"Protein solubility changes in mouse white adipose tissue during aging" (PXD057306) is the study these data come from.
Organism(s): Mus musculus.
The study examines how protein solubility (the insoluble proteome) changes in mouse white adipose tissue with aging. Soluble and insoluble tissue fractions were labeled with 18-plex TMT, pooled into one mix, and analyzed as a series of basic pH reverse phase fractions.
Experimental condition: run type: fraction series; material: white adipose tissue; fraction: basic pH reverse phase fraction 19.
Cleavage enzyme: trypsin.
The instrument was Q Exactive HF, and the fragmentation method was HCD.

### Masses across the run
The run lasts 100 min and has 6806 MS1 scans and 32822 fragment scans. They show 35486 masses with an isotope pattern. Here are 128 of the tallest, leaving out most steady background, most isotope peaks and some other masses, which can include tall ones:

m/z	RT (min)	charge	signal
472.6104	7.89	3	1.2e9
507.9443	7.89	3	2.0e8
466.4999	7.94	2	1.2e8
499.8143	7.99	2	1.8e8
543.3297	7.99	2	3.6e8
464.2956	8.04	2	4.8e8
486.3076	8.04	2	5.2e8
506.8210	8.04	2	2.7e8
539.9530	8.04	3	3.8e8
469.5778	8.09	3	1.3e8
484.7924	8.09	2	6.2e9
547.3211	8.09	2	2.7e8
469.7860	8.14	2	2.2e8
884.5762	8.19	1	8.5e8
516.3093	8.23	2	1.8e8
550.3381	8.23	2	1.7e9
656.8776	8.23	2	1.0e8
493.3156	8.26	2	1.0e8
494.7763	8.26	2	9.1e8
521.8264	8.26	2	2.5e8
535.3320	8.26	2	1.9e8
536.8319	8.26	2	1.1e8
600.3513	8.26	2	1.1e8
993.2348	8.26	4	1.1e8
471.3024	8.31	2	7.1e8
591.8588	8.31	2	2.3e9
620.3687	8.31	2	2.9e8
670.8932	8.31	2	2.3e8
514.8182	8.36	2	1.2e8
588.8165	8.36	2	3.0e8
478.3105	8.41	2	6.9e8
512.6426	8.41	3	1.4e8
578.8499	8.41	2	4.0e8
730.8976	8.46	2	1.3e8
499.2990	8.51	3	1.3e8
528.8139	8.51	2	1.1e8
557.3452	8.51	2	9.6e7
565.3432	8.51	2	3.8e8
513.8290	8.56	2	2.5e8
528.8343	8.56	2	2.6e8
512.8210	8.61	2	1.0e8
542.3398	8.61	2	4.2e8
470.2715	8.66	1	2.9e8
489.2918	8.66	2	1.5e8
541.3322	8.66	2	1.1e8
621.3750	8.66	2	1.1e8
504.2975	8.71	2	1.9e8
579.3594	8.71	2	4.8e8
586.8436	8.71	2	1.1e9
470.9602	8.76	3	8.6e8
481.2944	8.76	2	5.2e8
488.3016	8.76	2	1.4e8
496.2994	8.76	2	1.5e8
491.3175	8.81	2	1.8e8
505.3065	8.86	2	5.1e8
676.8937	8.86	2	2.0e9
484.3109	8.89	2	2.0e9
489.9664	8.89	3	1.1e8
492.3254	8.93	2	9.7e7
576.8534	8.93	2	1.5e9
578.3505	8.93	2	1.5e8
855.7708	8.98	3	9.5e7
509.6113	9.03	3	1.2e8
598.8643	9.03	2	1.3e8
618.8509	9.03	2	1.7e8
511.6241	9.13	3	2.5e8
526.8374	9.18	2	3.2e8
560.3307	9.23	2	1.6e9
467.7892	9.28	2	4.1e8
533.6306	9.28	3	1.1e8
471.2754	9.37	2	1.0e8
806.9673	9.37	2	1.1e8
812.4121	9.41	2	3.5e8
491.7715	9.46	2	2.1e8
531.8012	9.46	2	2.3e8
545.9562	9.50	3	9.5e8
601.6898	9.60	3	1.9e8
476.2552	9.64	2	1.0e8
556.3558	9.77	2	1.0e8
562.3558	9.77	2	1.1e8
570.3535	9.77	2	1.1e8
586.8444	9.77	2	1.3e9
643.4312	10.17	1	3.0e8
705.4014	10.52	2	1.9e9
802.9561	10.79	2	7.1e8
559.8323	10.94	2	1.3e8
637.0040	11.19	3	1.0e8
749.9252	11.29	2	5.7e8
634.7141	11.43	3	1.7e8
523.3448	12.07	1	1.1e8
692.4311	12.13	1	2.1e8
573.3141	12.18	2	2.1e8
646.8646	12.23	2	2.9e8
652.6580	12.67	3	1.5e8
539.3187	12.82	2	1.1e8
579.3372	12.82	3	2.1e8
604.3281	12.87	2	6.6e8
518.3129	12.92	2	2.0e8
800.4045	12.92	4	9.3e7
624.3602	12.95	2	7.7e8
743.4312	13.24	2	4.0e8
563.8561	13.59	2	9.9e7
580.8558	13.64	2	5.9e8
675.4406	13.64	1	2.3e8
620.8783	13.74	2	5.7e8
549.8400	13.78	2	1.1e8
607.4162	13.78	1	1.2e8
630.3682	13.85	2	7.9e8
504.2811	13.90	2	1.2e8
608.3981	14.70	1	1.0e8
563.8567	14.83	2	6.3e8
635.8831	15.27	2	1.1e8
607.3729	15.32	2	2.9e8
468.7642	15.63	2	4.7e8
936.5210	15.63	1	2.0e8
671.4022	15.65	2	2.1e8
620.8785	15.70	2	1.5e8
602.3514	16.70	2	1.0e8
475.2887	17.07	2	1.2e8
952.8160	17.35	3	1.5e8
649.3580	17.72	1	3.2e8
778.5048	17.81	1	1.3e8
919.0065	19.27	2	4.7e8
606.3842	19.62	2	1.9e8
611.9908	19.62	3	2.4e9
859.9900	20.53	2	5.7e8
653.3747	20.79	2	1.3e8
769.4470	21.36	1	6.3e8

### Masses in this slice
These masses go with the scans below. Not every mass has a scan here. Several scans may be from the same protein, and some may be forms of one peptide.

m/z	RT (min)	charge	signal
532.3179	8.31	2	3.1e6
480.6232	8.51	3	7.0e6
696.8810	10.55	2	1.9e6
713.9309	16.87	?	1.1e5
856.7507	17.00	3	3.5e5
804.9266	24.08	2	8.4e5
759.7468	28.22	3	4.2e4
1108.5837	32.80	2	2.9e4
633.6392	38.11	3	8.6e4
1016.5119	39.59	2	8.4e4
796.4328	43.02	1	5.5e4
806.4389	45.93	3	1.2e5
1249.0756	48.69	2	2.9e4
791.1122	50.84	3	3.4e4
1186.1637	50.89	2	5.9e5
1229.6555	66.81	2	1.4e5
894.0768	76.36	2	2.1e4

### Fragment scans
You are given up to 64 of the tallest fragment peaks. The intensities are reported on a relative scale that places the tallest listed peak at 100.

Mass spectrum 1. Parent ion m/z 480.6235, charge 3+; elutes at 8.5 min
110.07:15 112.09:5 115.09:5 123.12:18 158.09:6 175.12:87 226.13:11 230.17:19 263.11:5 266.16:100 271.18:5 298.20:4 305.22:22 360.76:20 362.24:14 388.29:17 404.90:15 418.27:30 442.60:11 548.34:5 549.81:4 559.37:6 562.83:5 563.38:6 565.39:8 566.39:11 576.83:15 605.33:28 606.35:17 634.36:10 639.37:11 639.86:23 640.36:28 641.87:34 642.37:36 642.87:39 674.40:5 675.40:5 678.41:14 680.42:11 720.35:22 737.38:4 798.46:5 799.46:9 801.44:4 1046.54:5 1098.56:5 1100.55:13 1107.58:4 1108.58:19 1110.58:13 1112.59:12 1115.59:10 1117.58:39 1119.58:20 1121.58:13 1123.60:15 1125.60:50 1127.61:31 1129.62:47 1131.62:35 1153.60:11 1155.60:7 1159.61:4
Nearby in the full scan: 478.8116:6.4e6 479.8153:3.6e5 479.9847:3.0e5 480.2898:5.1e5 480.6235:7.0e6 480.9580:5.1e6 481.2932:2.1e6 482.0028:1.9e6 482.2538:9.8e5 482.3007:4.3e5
Annotation: 175.12 -> y1 | 360.76 -> y3 2+ | 418.27 -> y4 2+ | 362.24 -> b1 | 605.33 -> b3 | 720.35 -> b4 | 576.83 -> b5 2+ | 158.09 -> y1-NH3 | 271.18 -> y2-NH3 | 112.09 -> imm. R-NH3 | 305.22 -> intact tag
Candidates:
- [TMTpro]-GQDDK[TMTpro]IR, probable, 95%

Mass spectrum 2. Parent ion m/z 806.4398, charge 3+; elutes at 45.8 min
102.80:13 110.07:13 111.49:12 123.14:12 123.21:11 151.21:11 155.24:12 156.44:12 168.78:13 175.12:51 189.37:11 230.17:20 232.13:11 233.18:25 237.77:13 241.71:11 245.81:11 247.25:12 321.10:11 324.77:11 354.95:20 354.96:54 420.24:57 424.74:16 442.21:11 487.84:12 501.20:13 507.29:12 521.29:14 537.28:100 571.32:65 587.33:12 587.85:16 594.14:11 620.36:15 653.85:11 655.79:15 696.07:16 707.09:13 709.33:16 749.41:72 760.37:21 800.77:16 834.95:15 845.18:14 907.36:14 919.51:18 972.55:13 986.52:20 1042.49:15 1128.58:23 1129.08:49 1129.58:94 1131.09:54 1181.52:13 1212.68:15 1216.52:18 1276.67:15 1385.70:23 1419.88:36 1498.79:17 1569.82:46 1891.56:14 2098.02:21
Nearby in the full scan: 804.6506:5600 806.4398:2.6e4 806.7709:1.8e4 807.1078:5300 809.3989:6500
Annotation: 175.12 -> y1 | 537.28 -> y4 | 709.33 -> y6 | 571.32 -> y7 2+ | 1385.70 -> y9 | 1498.79 -> y10 | 1569.82 -> y11 | 834.95 -> y12 2+ | 420.24 -> b1 | 521.29 -> b2 | 620.36 -> b3 | 749.41 -> b4 | 919.51 -> b6 | 1276.67 -> b9 | 800.77 -> prec-NH3 3+
Candidates:
- [TMTpro]-DTVEVALEDK[TMTpro]GDNTFR, secure, 99%

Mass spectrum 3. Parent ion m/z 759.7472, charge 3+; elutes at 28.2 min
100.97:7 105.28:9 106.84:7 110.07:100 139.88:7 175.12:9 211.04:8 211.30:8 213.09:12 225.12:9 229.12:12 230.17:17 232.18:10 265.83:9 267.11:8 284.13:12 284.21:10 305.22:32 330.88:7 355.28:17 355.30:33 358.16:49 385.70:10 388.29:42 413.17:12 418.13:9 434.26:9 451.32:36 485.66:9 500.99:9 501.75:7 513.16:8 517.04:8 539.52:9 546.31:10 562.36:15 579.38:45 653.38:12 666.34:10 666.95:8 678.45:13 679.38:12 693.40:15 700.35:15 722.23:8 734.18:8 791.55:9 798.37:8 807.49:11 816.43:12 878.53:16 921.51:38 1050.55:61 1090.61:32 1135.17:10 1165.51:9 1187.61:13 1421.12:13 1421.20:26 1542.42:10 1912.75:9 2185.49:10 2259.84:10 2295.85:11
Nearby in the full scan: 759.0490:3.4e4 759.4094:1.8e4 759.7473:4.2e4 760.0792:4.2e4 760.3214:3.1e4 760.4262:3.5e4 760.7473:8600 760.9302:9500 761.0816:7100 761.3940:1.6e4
Annotation: 451.32 -> y1 | 579.38 -> y2 | 678.45 -> y3 | 807.49 -> y4 | 878.53 -> y5 | 1090.61 -> y7 | 358.16 -> b3 | 921.51 -> b5 | 1050.55 -> b6 | 1187.61 -> b7 | 700.35 -> b9 2+ | 562.36 -> y2-NH3 | 225.12 -> b2-H2O | 213.09 -> PD internal | 229.12 -> LD internal | 267.11 -> EH internal | 284.13 -> PDA internal | 413.17 -> PDAE internal | 679.38 -> DMK[TMTpro] internal | 693.40 -> MK[TMTpro]E internal | 110.07 -> imm. H | 305.22 -> intact tag
Candidates:
- [Acetyl]-SLDMK[TMTpro]EHPDAEVQK[TMTpro], secure, 99%

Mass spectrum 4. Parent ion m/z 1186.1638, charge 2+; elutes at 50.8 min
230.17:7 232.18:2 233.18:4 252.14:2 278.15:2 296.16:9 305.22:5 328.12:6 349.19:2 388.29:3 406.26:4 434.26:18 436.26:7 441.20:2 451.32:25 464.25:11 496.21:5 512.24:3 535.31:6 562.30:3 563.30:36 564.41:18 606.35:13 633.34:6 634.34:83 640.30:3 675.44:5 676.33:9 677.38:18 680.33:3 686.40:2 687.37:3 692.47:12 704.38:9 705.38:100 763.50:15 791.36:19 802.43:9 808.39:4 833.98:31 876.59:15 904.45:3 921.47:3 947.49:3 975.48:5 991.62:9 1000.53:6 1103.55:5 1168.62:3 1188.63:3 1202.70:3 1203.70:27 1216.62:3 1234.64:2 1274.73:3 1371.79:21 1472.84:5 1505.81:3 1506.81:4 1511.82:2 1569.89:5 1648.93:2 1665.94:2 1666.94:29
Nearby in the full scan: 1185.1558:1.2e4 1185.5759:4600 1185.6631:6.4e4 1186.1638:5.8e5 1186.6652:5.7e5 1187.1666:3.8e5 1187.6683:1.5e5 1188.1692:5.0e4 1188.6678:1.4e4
Annotation: 451.32 -> y1 | 564.41 -> y2 | 692.47 -> y3 | 763.50 -> y4 | 876.59 -> y5 | 991.62 -> y6 | 1203.70 -> y8 | 1274.73 -> y9 | 1371.79 -> y10 | 686.40 -> y10 2+ | 1472.84 -> y11 | 1569.89 -> y12 | 1666.94 -> y13 | 833.98 -> y13 2+ | 434.26 -> b1 | 563.30 -> b2 | 634.34 -> b3 | 705.38 -> b4 | 802.43 -> b5 | 1000.53 -> b7 | 1168.62 -> b9 | 675.44 -> y3-NH3 | 1648.93 -> y13-H2O | 687.37 -> b4-H2O | 406.26 -> a1 | 535.31 -> a2 | 606.35 -> a3 | 677.38 -> a4 | 278.15 -> PPT-H2O internal | 296.16 -> PPT internal | 328.12 -> PDD internal | 441.20 -> PDDL internal | 464.25 -> PPTPA internal | 496.21 -> PAPDD internal | 512.24 -> PDDLA internal | 640.30 -> PDDLAQ internal | 305.22 -> intact tag
Candidates:
- [TMTpro]-EEAAPPTPAPDDLAQLK[TMTpro], secure, 99%

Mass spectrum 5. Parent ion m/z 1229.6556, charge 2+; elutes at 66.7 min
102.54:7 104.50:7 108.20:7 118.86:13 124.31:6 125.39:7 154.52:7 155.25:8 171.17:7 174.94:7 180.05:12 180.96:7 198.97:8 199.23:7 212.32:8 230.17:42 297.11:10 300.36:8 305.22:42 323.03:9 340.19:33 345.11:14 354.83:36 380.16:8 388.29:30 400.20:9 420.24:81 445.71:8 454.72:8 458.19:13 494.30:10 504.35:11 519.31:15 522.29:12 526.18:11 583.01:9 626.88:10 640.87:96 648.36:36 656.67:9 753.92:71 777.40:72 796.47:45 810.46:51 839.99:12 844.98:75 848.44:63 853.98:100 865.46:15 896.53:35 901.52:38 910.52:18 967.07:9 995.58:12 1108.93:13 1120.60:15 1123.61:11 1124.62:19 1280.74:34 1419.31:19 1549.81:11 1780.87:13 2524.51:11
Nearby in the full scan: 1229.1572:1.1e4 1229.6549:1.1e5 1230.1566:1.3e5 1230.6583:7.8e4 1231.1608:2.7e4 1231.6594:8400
Annotation: 297.11 -> y2 | 526.18 -> y5 | 420.24 -> b1 | 519.31 -> b2 | 648.36 -> b3 | 777.40 -> b4 | 848.44 -> b5 | 1280.74 -> b6 | 753.92 -> b8 2+ | 810.46 -> b9 2+ | 853.98 -> b10 2+ | 910.52 -> b11 2+ | 967.07 -> b12 2+ | 995.58 -> b13 2+ | 844.98 -> b10-H2O 2+ | 901.52 -> b11-H2O 2+ | 340.19 -> PEL internal | 345.11 -> GDGD internal | 504.35 -> AK[TMTpro] internal | 305.22 -> intact tag
Candidates:
- [TMTpro]-DVEEAK[TMTpro]PELSLLGDGDY, secure, 99%

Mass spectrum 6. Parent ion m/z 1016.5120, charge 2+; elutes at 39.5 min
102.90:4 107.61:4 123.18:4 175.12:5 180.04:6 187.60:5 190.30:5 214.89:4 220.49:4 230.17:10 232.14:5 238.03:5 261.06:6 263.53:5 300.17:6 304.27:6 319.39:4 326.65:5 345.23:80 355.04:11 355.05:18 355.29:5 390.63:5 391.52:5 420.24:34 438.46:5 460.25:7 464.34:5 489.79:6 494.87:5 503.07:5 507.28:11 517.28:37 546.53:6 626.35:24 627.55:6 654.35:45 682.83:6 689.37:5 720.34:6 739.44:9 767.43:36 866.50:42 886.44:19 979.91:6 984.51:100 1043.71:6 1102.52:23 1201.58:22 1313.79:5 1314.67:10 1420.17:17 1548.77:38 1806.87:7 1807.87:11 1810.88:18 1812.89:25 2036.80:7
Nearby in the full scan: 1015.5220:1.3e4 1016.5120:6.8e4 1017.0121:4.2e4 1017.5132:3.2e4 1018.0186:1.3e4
Annotation: 175.12 -> y1 | 232.14 -> y2 | 345.23 -> y3 | 460.25 -> y4 | 420.24 -> b1 | 507.28 -> b2 | 654.35 -> b3 | 767.43 -> b4 | 866.50 -> b5 | 886.44 -> y9-CH4SO | 1102.52 -> y11-CH4SO | 1201.58 -> y12-CH4SO | 1314.67 -> y13-CH4SO | 1548.77 -> y15-CH4SO | 626.35 -> a3 | 739.44 -> a4 | 984.51 -> prec-CH4SO 2+
Candidates:
- [TMTpro]-DSFIVSEGANTM[Oxidation]DIGR, secure, 99%

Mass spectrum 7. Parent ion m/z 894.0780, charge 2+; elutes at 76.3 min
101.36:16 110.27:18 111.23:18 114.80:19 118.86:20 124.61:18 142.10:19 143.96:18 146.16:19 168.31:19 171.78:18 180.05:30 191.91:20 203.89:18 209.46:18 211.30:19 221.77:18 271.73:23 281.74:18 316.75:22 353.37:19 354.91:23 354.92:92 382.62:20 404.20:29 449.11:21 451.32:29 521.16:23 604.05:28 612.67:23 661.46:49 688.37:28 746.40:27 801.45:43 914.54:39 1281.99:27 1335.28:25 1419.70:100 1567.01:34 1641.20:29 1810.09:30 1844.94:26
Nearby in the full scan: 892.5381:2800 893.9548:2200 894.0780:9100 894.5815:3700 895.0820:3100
Annotation: 451.32 -> y1 | 661.46 -> y3 | 688.37 -> b3 | 801.45 -> b4 | 914.54 -> b5
Candidates:
- [TMTpro]-GYYIIIVPLK[TMTpro], secure, 98%

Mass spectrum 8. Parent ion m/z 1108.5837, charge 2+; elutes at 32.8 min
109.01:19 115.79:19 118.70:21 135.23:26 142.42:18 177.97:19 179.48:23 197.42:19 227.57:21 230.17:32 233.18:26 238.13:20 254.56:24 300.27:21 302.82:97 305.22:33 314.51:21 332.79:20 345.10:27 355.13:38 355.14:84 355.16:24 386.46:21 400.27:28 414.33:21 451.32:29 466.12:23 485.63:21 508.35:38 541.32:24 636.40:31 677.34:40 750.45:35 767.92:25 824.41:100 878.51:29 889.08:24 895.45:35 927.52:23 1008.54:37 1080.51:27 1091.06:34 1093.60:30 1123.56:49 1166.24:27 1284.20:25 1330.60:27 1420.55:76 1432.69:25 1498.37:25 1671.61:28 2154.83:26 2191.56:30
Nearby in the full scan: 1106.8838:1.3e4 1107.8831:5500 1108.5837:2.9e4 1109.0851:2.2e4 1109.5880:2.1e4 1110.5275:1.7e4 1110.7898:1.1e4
Annotation: 451.32 -> y1 | 508.35 -> y2 | 636.40 -> y3 | 750.45 -> y5 | 878.51 -> y7 | 1093.60 -> y9 | 677.34 -> b3 | 824.41 -> b4 | 895.45 -> b5 | 1008.54 -> b6 | 1123.56 -> b7 | 305.22 -> intact tag
Candidates:
- [TMTpro]-DQEFAIDTNGAGGQGK[TMTpro], secure, 99%

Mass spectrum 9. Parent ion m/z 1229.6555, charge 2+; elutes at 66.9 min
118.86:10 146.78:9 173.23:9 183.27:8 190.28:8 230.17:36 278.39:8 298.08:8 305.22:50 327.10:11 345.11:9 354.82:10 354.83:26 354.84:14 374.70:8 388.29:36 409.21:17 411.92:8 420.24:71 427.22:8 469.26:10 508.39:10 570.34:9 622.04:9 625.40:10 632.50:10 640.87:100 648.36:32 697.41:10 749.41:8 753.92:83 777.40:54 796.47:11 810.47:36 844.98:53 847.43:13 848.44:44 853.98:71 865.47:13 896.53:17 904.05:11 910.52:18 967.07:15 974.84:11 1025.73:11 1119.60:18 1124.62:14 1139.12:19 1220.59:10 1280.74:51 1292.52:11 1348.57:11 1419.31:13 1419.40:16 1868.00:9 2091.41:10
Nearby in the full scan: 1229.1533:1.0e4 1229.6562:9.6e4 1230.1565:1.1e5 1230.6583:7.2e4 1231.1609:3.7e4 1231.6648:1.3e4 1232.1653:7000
Same precursor as scan 5 and at about the same time. Shared peaks include scan 5's b4, b5, b6, b8 2+, b9 2+, b10 2+, b11 2+ and b12 2+.
Annotation: 420.24 -> b1 | 648.36 -> b3 | 777.40 -> b4 | 848.44 -> b5 | 1280.74 -> b6 | 753.92 -> b8 2+ | 810.47 -> b9 2+ | 853.98 -> b10 2+ | 910.52 -> b11 2+ | 967.07 -> b12 2+ | 1139.12 -> b16 2+ | 844.98 -> b10-H2O 2+ | 749.41 -> a4 | 345.11 -> GDGD internal | 427.22 -> PELS internal | 305.22 -> intact tag
Candidates:
- [TMTpro]-DVEEAK[TMTpro]PELSLLGDGDY, secure, 99%

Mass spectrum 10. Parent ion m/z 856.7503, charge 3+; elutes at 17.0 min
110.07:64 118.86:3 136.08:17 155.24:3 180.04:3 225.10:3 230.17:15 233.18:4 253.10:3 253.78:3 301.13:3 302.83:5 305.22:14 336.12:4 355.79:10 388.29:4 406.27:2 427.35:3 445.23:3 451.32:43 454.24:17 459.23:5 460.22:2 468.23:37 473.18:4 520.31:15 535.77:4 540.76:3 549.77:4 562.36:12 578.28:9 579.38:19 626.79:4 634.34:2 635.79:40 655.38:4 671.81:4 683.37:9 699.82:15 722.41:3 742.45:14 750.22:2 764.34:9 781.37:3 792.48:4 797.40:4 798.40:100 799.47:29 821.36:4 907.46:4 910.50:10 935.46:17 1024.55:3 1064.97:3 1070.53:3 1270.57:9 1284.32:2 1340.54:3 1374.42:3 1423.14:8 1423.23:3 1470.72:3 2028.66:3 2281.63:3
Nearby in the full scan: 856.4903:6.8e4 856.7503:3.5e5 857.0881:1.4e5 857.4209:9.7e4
Annotation: 451.32 -> y1 | 579.38 -> y2 | 742.45 -> y3 | 799.47 -> y4 | 1470.72 -> y11 | 406.27 -> b1 | 520.31 -> b2 | 683.37 -> b3 | 798.40 -> b4 | 935.46 -> b5 | 468.23 -> b5 2+ | 549.77 -> b6 2+ | 578.28 -> b7 2+ | 1270.57 -> b8 | 635.79 -> b8 2+ | 699.82 -> b10 2+ | 764.34 -> b11 2+ | 821.36 -> b12 2+ | 562.36 -> y2-NH3 | 910.50 -> y5-NH3 | 1024.55 -> y6-NH3 | 781.37 -> b4-NH3 | 459.23 -> b5-H2O 2+ | 540.76 -> b6-H2O 2+ | 626.79 -> b8-H2O 2+ | 655.38 -> a3 | 907.46 -> a5 | 225.10 -> DH-CO internal | 253.10 -> DH internal | 301.13 -> HY internal | 336.12 -> YGD internal | 473.18 -> DHYG internal | 110.07 -> imm. H | 136.08 -> imm. Y | 305.22 -> intact tag
Candidates:
- [TMTpro]-TNYDHYGDAGENQGYQK[TMTpro], secure, 99%

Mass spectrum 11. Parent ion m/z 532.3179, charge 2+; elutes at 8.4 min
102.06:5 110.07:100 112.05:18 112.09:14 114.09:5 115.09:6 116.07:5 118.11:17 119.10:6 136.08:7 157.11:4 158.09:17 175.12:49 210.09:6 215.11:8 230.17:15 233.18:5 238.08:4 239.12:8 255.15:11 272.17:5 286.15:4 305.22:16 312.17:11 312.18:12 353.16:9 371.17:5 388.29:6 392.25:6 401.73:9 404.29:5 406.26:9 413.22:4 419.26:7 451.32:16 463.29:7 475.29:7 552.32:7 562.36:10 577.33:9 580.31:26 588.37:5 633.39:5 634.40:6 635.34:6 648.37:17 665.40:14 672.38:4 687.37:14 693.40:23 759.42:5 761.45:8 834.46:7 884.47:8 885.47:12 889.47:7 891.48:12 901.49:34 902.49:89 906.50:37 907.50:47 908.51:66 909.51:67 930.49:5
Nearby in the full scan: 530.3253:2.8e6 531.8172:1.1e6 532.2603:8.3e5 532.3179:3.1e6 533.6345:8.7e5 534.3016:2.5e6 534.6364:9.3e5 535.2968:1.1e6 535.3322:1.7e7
Annotation: 175.12 -> y1 | 672.38 -> y7 | 392.25 -> b1 | 577.33 -> b3 | 648.37 -> b4 | 761.45 -> b5 | 157.11 -> y1-H2O | 158.09 -> y1-NH3 | 215.11 -> y2-NH3 | 286.15 -> y3-NH3 | 112.09 -> imm. R-NH3 | 305.22 -> intact tag
Candidates:
- [TMTpro]-SQGALAGR, probable, 90%

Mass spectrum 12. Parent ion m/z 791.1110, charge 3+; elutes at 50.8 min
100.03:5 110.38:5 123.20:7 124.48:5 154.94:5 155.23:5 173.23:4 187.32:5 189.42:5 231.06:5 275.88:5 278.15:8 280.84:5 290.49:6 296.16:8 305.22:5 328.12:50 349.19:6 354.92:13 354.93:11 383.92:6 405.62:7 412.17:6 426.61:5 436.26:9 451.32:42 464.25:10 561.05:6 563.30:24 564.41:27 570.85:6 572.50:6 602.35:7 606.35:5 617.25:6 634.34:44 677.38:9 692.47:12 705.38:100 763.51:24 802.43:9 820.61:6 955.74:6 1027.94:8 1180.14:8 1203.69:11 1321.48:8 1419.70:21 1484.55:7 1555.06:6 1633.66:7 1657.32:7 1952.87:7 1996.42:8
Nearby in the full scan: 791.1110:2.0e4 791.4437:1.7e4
The same neutral mass as scan 4, in a different charge state and at about the same time. Shared peaks include that scan's b3, b4, b5, y1, y2, y3, y4 and y8.
Annotation: 451.32 -> y1 | 564.41 -> y2 | 692.47 -> y3 | 763.51 -> y4 | 1203.69 -> y8 | 602.35 -> y8 2+ | 563.30 -> b2 | 634.34 -> b3 | 705.38 -> b4 | 802.43 -> b5 | 606.35 -> a3 | 677.38 -> a4 | 231.06 -> DD internal | 278.15 -> PPT-H2O internal | 296.16 -> PPT internal | 328.12 -> PDD internal | 464.25 -> PPTPA internal | 305.22 -> intact tag
Candidates:
- [TMTpro]-EEAAPPTPAPDDLAQLK[TMTpro], secure, 99%

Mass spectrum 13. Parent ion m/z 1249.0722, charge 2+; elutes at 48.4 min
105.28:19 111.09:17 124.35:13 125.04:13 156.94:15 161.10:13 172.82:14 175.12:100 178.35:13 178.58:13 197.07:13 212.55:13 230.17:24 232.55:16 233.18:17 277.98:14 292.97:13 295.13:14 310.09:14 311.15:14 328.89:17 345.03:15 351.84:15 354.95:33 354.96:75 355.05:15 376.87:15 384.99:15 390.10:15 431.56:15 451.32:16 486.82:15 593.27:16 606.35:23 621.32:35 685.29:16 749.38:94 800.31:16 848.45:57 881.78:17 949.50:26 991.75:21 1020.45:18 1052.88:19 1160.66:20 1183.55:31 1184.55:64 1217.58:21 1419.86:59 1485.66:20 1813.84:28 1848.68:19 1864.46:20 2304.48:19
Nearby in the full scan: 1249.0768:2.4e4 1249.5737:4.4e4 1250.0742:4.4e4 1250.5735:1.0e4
Annotation: 175.12 -> y1 | 621.32 -> b3 | 749.38 -> b5 | 848.45 -> b6 | 949.50 -> b7 | 1183.55 -> y9-CH4SO
Candidates:
- [TMTpro]-NSDGAVTWDEYNIQM[Oxidation]YDR, probable, 90%

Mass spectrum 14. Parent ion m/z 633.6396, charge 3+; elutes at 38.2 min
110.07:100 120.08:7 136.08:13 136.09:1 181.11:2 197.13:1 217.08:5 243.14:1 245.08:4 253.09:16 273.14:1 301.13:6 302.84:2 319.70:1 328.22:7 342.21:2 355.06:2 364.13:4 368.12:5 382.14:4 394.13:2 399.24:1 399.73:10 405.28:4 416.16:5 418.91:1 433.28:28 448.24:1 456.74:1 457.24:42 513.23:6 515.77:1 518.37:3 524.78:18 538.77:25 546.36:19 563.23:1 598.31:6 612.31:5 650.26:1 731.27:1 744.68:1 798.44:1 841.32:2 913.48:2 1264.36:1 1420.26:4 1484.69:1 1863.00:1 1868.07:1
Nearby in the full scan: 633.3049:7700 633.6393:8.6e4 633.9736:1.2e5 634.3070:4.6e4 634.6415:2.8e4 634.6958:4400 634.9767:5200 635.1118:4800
Annotation: 513.23 -> y4 | 433.28 -> b1 | 546.36 -> b2 | 342.21 -> b3 2+ | 798.44 -> b4 | 399.73 -> b4 2+ | 913.48 -> b5 | 457.24 -> b5 2+ | 538.77 -> b6 2+ | 612.31 -> b7 2+ | 243.14 -> y2-H2O | 448.24 -> b5-H2O 2+ | 405.28 -> a1 | 518.37 -> a2 | 217.08 -> DE-CO internal | 245.08 -> DE internal | 253.09 -> HD internal | 273.14 -> YH-CO internal | 301.13 -> YH internal | 364.13 -> HDE-H2O internal | 368.12 -> HDD internal | 382.14 -> HDE internal | 394.13 -> DDY internal | 416.16 -> YHD internal | 563.23 -> FYHD internal | 110.07 -> imm. H | 120.08 -> imm. F | 136.08 -> imm. Y
Candidates:
- [TMTpro]-QLHDDYFYHDEL, secure, 99%

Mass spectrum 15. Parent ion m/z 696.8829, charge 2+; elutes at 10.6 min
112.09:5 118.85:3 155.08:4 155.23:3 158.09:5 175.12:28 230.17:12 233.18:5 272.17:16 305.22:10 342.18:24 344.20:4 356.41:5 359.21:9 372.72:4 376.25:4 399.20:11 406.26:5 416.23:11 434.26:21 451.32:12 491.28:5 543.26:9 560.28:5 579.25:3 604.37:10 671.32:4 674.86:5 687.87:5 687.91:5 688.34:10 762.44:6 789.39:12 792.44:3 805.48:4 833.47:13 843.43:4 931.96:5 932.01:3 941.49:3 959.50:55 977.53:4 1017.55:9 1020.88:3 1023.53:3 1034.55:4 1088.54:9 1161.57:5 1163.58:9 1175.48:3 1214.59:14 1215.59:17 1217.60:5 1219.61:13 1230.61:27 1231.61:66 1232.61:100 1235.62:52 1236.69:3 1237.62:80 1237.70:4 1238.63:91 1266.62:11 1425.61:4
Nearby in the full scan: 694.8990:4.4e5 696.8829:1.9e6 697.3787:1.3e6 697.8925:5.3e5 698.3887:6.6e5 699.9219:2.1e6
Annotation: 175.12 -> y1 | 359.21 -> y3 | 416.23 -> y4 | 560.28 -> y6 | 688.34 -> y8 | 789.39 -> y9 | 959.50 -> y11 | 434.26 -> b1 | 491.28 -> b2 | 604.37 -> b3 | 762.44 -> b5 | 833.47 -> b6 | 977.53 -> b8 | 1034.55 -> b9 | 158.09 -> y1-NH3 | 342.18 -> y3-NH3 | 399.20 -> y4-NH3 | 543.26 -> y6-NH3 | 671.32 -> y8-NH3 | 941.49 -> y11-H2O | 406.26 -> a1 | 805.48 -> a6 | 687.87 -> prec-H2O 2+ | 112.09 -> imm. R-NH3 | 305.22 -> intact tag
Candidates:
- [TMTpro]-EGLTGAGSGPSR, probable, 90%

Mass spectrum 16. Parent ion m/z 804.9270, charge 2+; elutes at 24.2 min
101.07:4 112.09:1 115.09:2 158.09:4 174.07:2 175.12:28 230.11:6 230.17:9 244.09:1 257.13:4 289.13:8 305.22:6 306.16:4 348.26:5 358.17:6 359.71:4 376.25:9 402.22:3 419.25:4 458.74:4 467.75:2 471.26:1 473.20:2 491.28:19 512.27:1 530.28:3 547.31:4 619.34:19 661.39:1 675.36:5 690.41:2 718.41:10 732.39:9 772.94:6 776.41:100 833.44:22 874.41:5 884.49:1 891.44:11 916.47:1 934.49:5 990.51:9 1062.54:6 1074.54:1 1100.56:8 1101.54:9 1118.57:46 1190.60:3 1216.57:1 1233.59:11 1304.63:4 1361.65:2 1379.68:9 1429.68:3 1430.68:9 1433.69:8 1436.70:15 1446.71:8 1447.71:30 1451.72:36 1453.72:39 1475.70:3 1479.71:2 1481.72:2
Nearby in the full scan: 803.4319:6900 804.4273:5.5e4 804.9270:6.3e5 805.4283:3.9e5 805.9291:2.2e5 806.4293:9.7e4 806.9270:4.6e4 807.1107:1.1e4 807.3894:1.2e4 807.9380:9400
Annotation: 175.12 -> y1 | 306.16 -> y2 | 419.25 -> y3 | 547.31 -> y4 | 675.36 -> y5 | 776.41 -> y6 | 891.44 -> y7 | 990.51 -> y8 | 1118.57 -> y9 | 1233.59 -> y10 | 376.25 -> b1 | 491.28 -> b2 | 619.34 -> b3 | 718.41 -> b4 | 833.44 -> b5 | 934.49 -> b6 | 1062.54 -> b7 | 1190.60 -> b8 | 158.09 -> y1-NH3 | 289.13 -> y2-NH3 | 402.22 -> y3-NH3 | 530.28 -> y4-NH3 | 874.41 -> y7-NH3 | 1100.56 -> y9-H2O | 1101.54 -> y9-NH3 | 1216.57 -> y10-NH3 | 916.47 -> b6-H2O | 348.26 -> a1 | 690.41 -> a4 | 230.11 -> TQ internal | 244.09 -> DQ internal | 257.13 -> QQ internal | 358.17 -> TQQ internal | 471.26 -> TQQL internal | 473.20 -> DTQQ internal | 101.07 -> imm. Q | 112.09 -> imm. R-NH3 | 305.22 -> intact tag
Candidates:
- [TMTpro]-ADQVDTQQLMR, secure, 99%

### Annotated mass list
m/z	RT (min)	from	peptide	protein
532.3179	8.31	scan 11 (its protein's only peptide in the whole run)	[TMTpro]-SQGALAGR	Reep4 (rests on one peptide)
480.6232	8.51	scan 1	[TMTpro]-GQDDK[TMTpro]IR	Ehd4
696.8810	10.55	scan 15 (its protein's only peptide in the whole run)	[TMTpro]-EGLTGAGSGPSR	Dnajb2 (rests on one peptide)
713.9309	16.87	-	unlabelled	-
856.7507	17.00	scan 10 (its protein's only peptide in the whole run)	[TMTpro]-TNYDHYGDAGENQGYQK[TMTpro]	Dnajc16 (rests on one peptide)
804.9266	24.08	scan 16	[TMTpro]-ADQVDTQQLMR	Ehd4
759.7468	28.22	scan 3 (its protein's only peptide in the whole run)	[Acetyl]-SLDMK[TMTpro]EHPDAEVQK[TMTpro]	Tpmt (rests on one peptide)
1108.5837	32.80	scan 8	[TMTpro]-DQEFAIDTNGAGGQGK[TMTpro]	Flnb
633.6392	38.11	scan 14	[TMTpro]-QLHDDYFYHDEL	Rcn2
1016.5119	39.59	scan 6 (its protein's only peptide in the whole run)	[TMTpro]-DSFIVSEGANTM[Oxidation]DIGR	Hacl1 (rests on one peptide)
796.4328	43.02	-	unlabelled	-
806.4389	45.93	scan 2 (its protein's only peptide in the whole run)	[TMTpro]-DTVEVALEDK[TMTpro]GDNTFR	Flnc (rests on one peptide)
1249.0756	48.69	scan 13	[TMTpro]-NSDGAVTWDEYNIQM[Oxidation]YDR	Rcn2
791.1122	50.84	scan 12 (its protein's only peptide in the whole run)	[TMTpro]-EEAAPPTPAPDDLAQLK[TMTpro]	Mtdh (rests on one peptide)
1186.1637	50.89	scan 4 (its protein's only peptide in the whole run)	[TMTpro]-EEAAPPTPAPDDLAQLK[TMTpro]	Mtdh (rests on one peptide)
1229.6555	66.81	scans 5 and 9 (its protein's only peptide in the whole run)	[TMTpro]-DVEEAK[TMTpro]PELSLLGDGDY	Iah1 (rests on one peptide)
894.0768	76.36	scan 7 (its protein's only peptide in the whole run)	[TMTpro]-GYYIIIVPLK[TMTpro]	Ptprd (rests on one peptide)

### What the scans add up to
- Scans 1 and 16: 2 peptides of EH domain-containing protein 4 (Ehd4, Q9EQP2). These scans cover residues 212-218 and 224-234 of its 541 residues.
- Scans 13 and 14: 2 peptides of Reticulocalbin-2 (Rcn2, Q8BP92). These scans cover residues 115-132 and 309-320 of its 320 residues.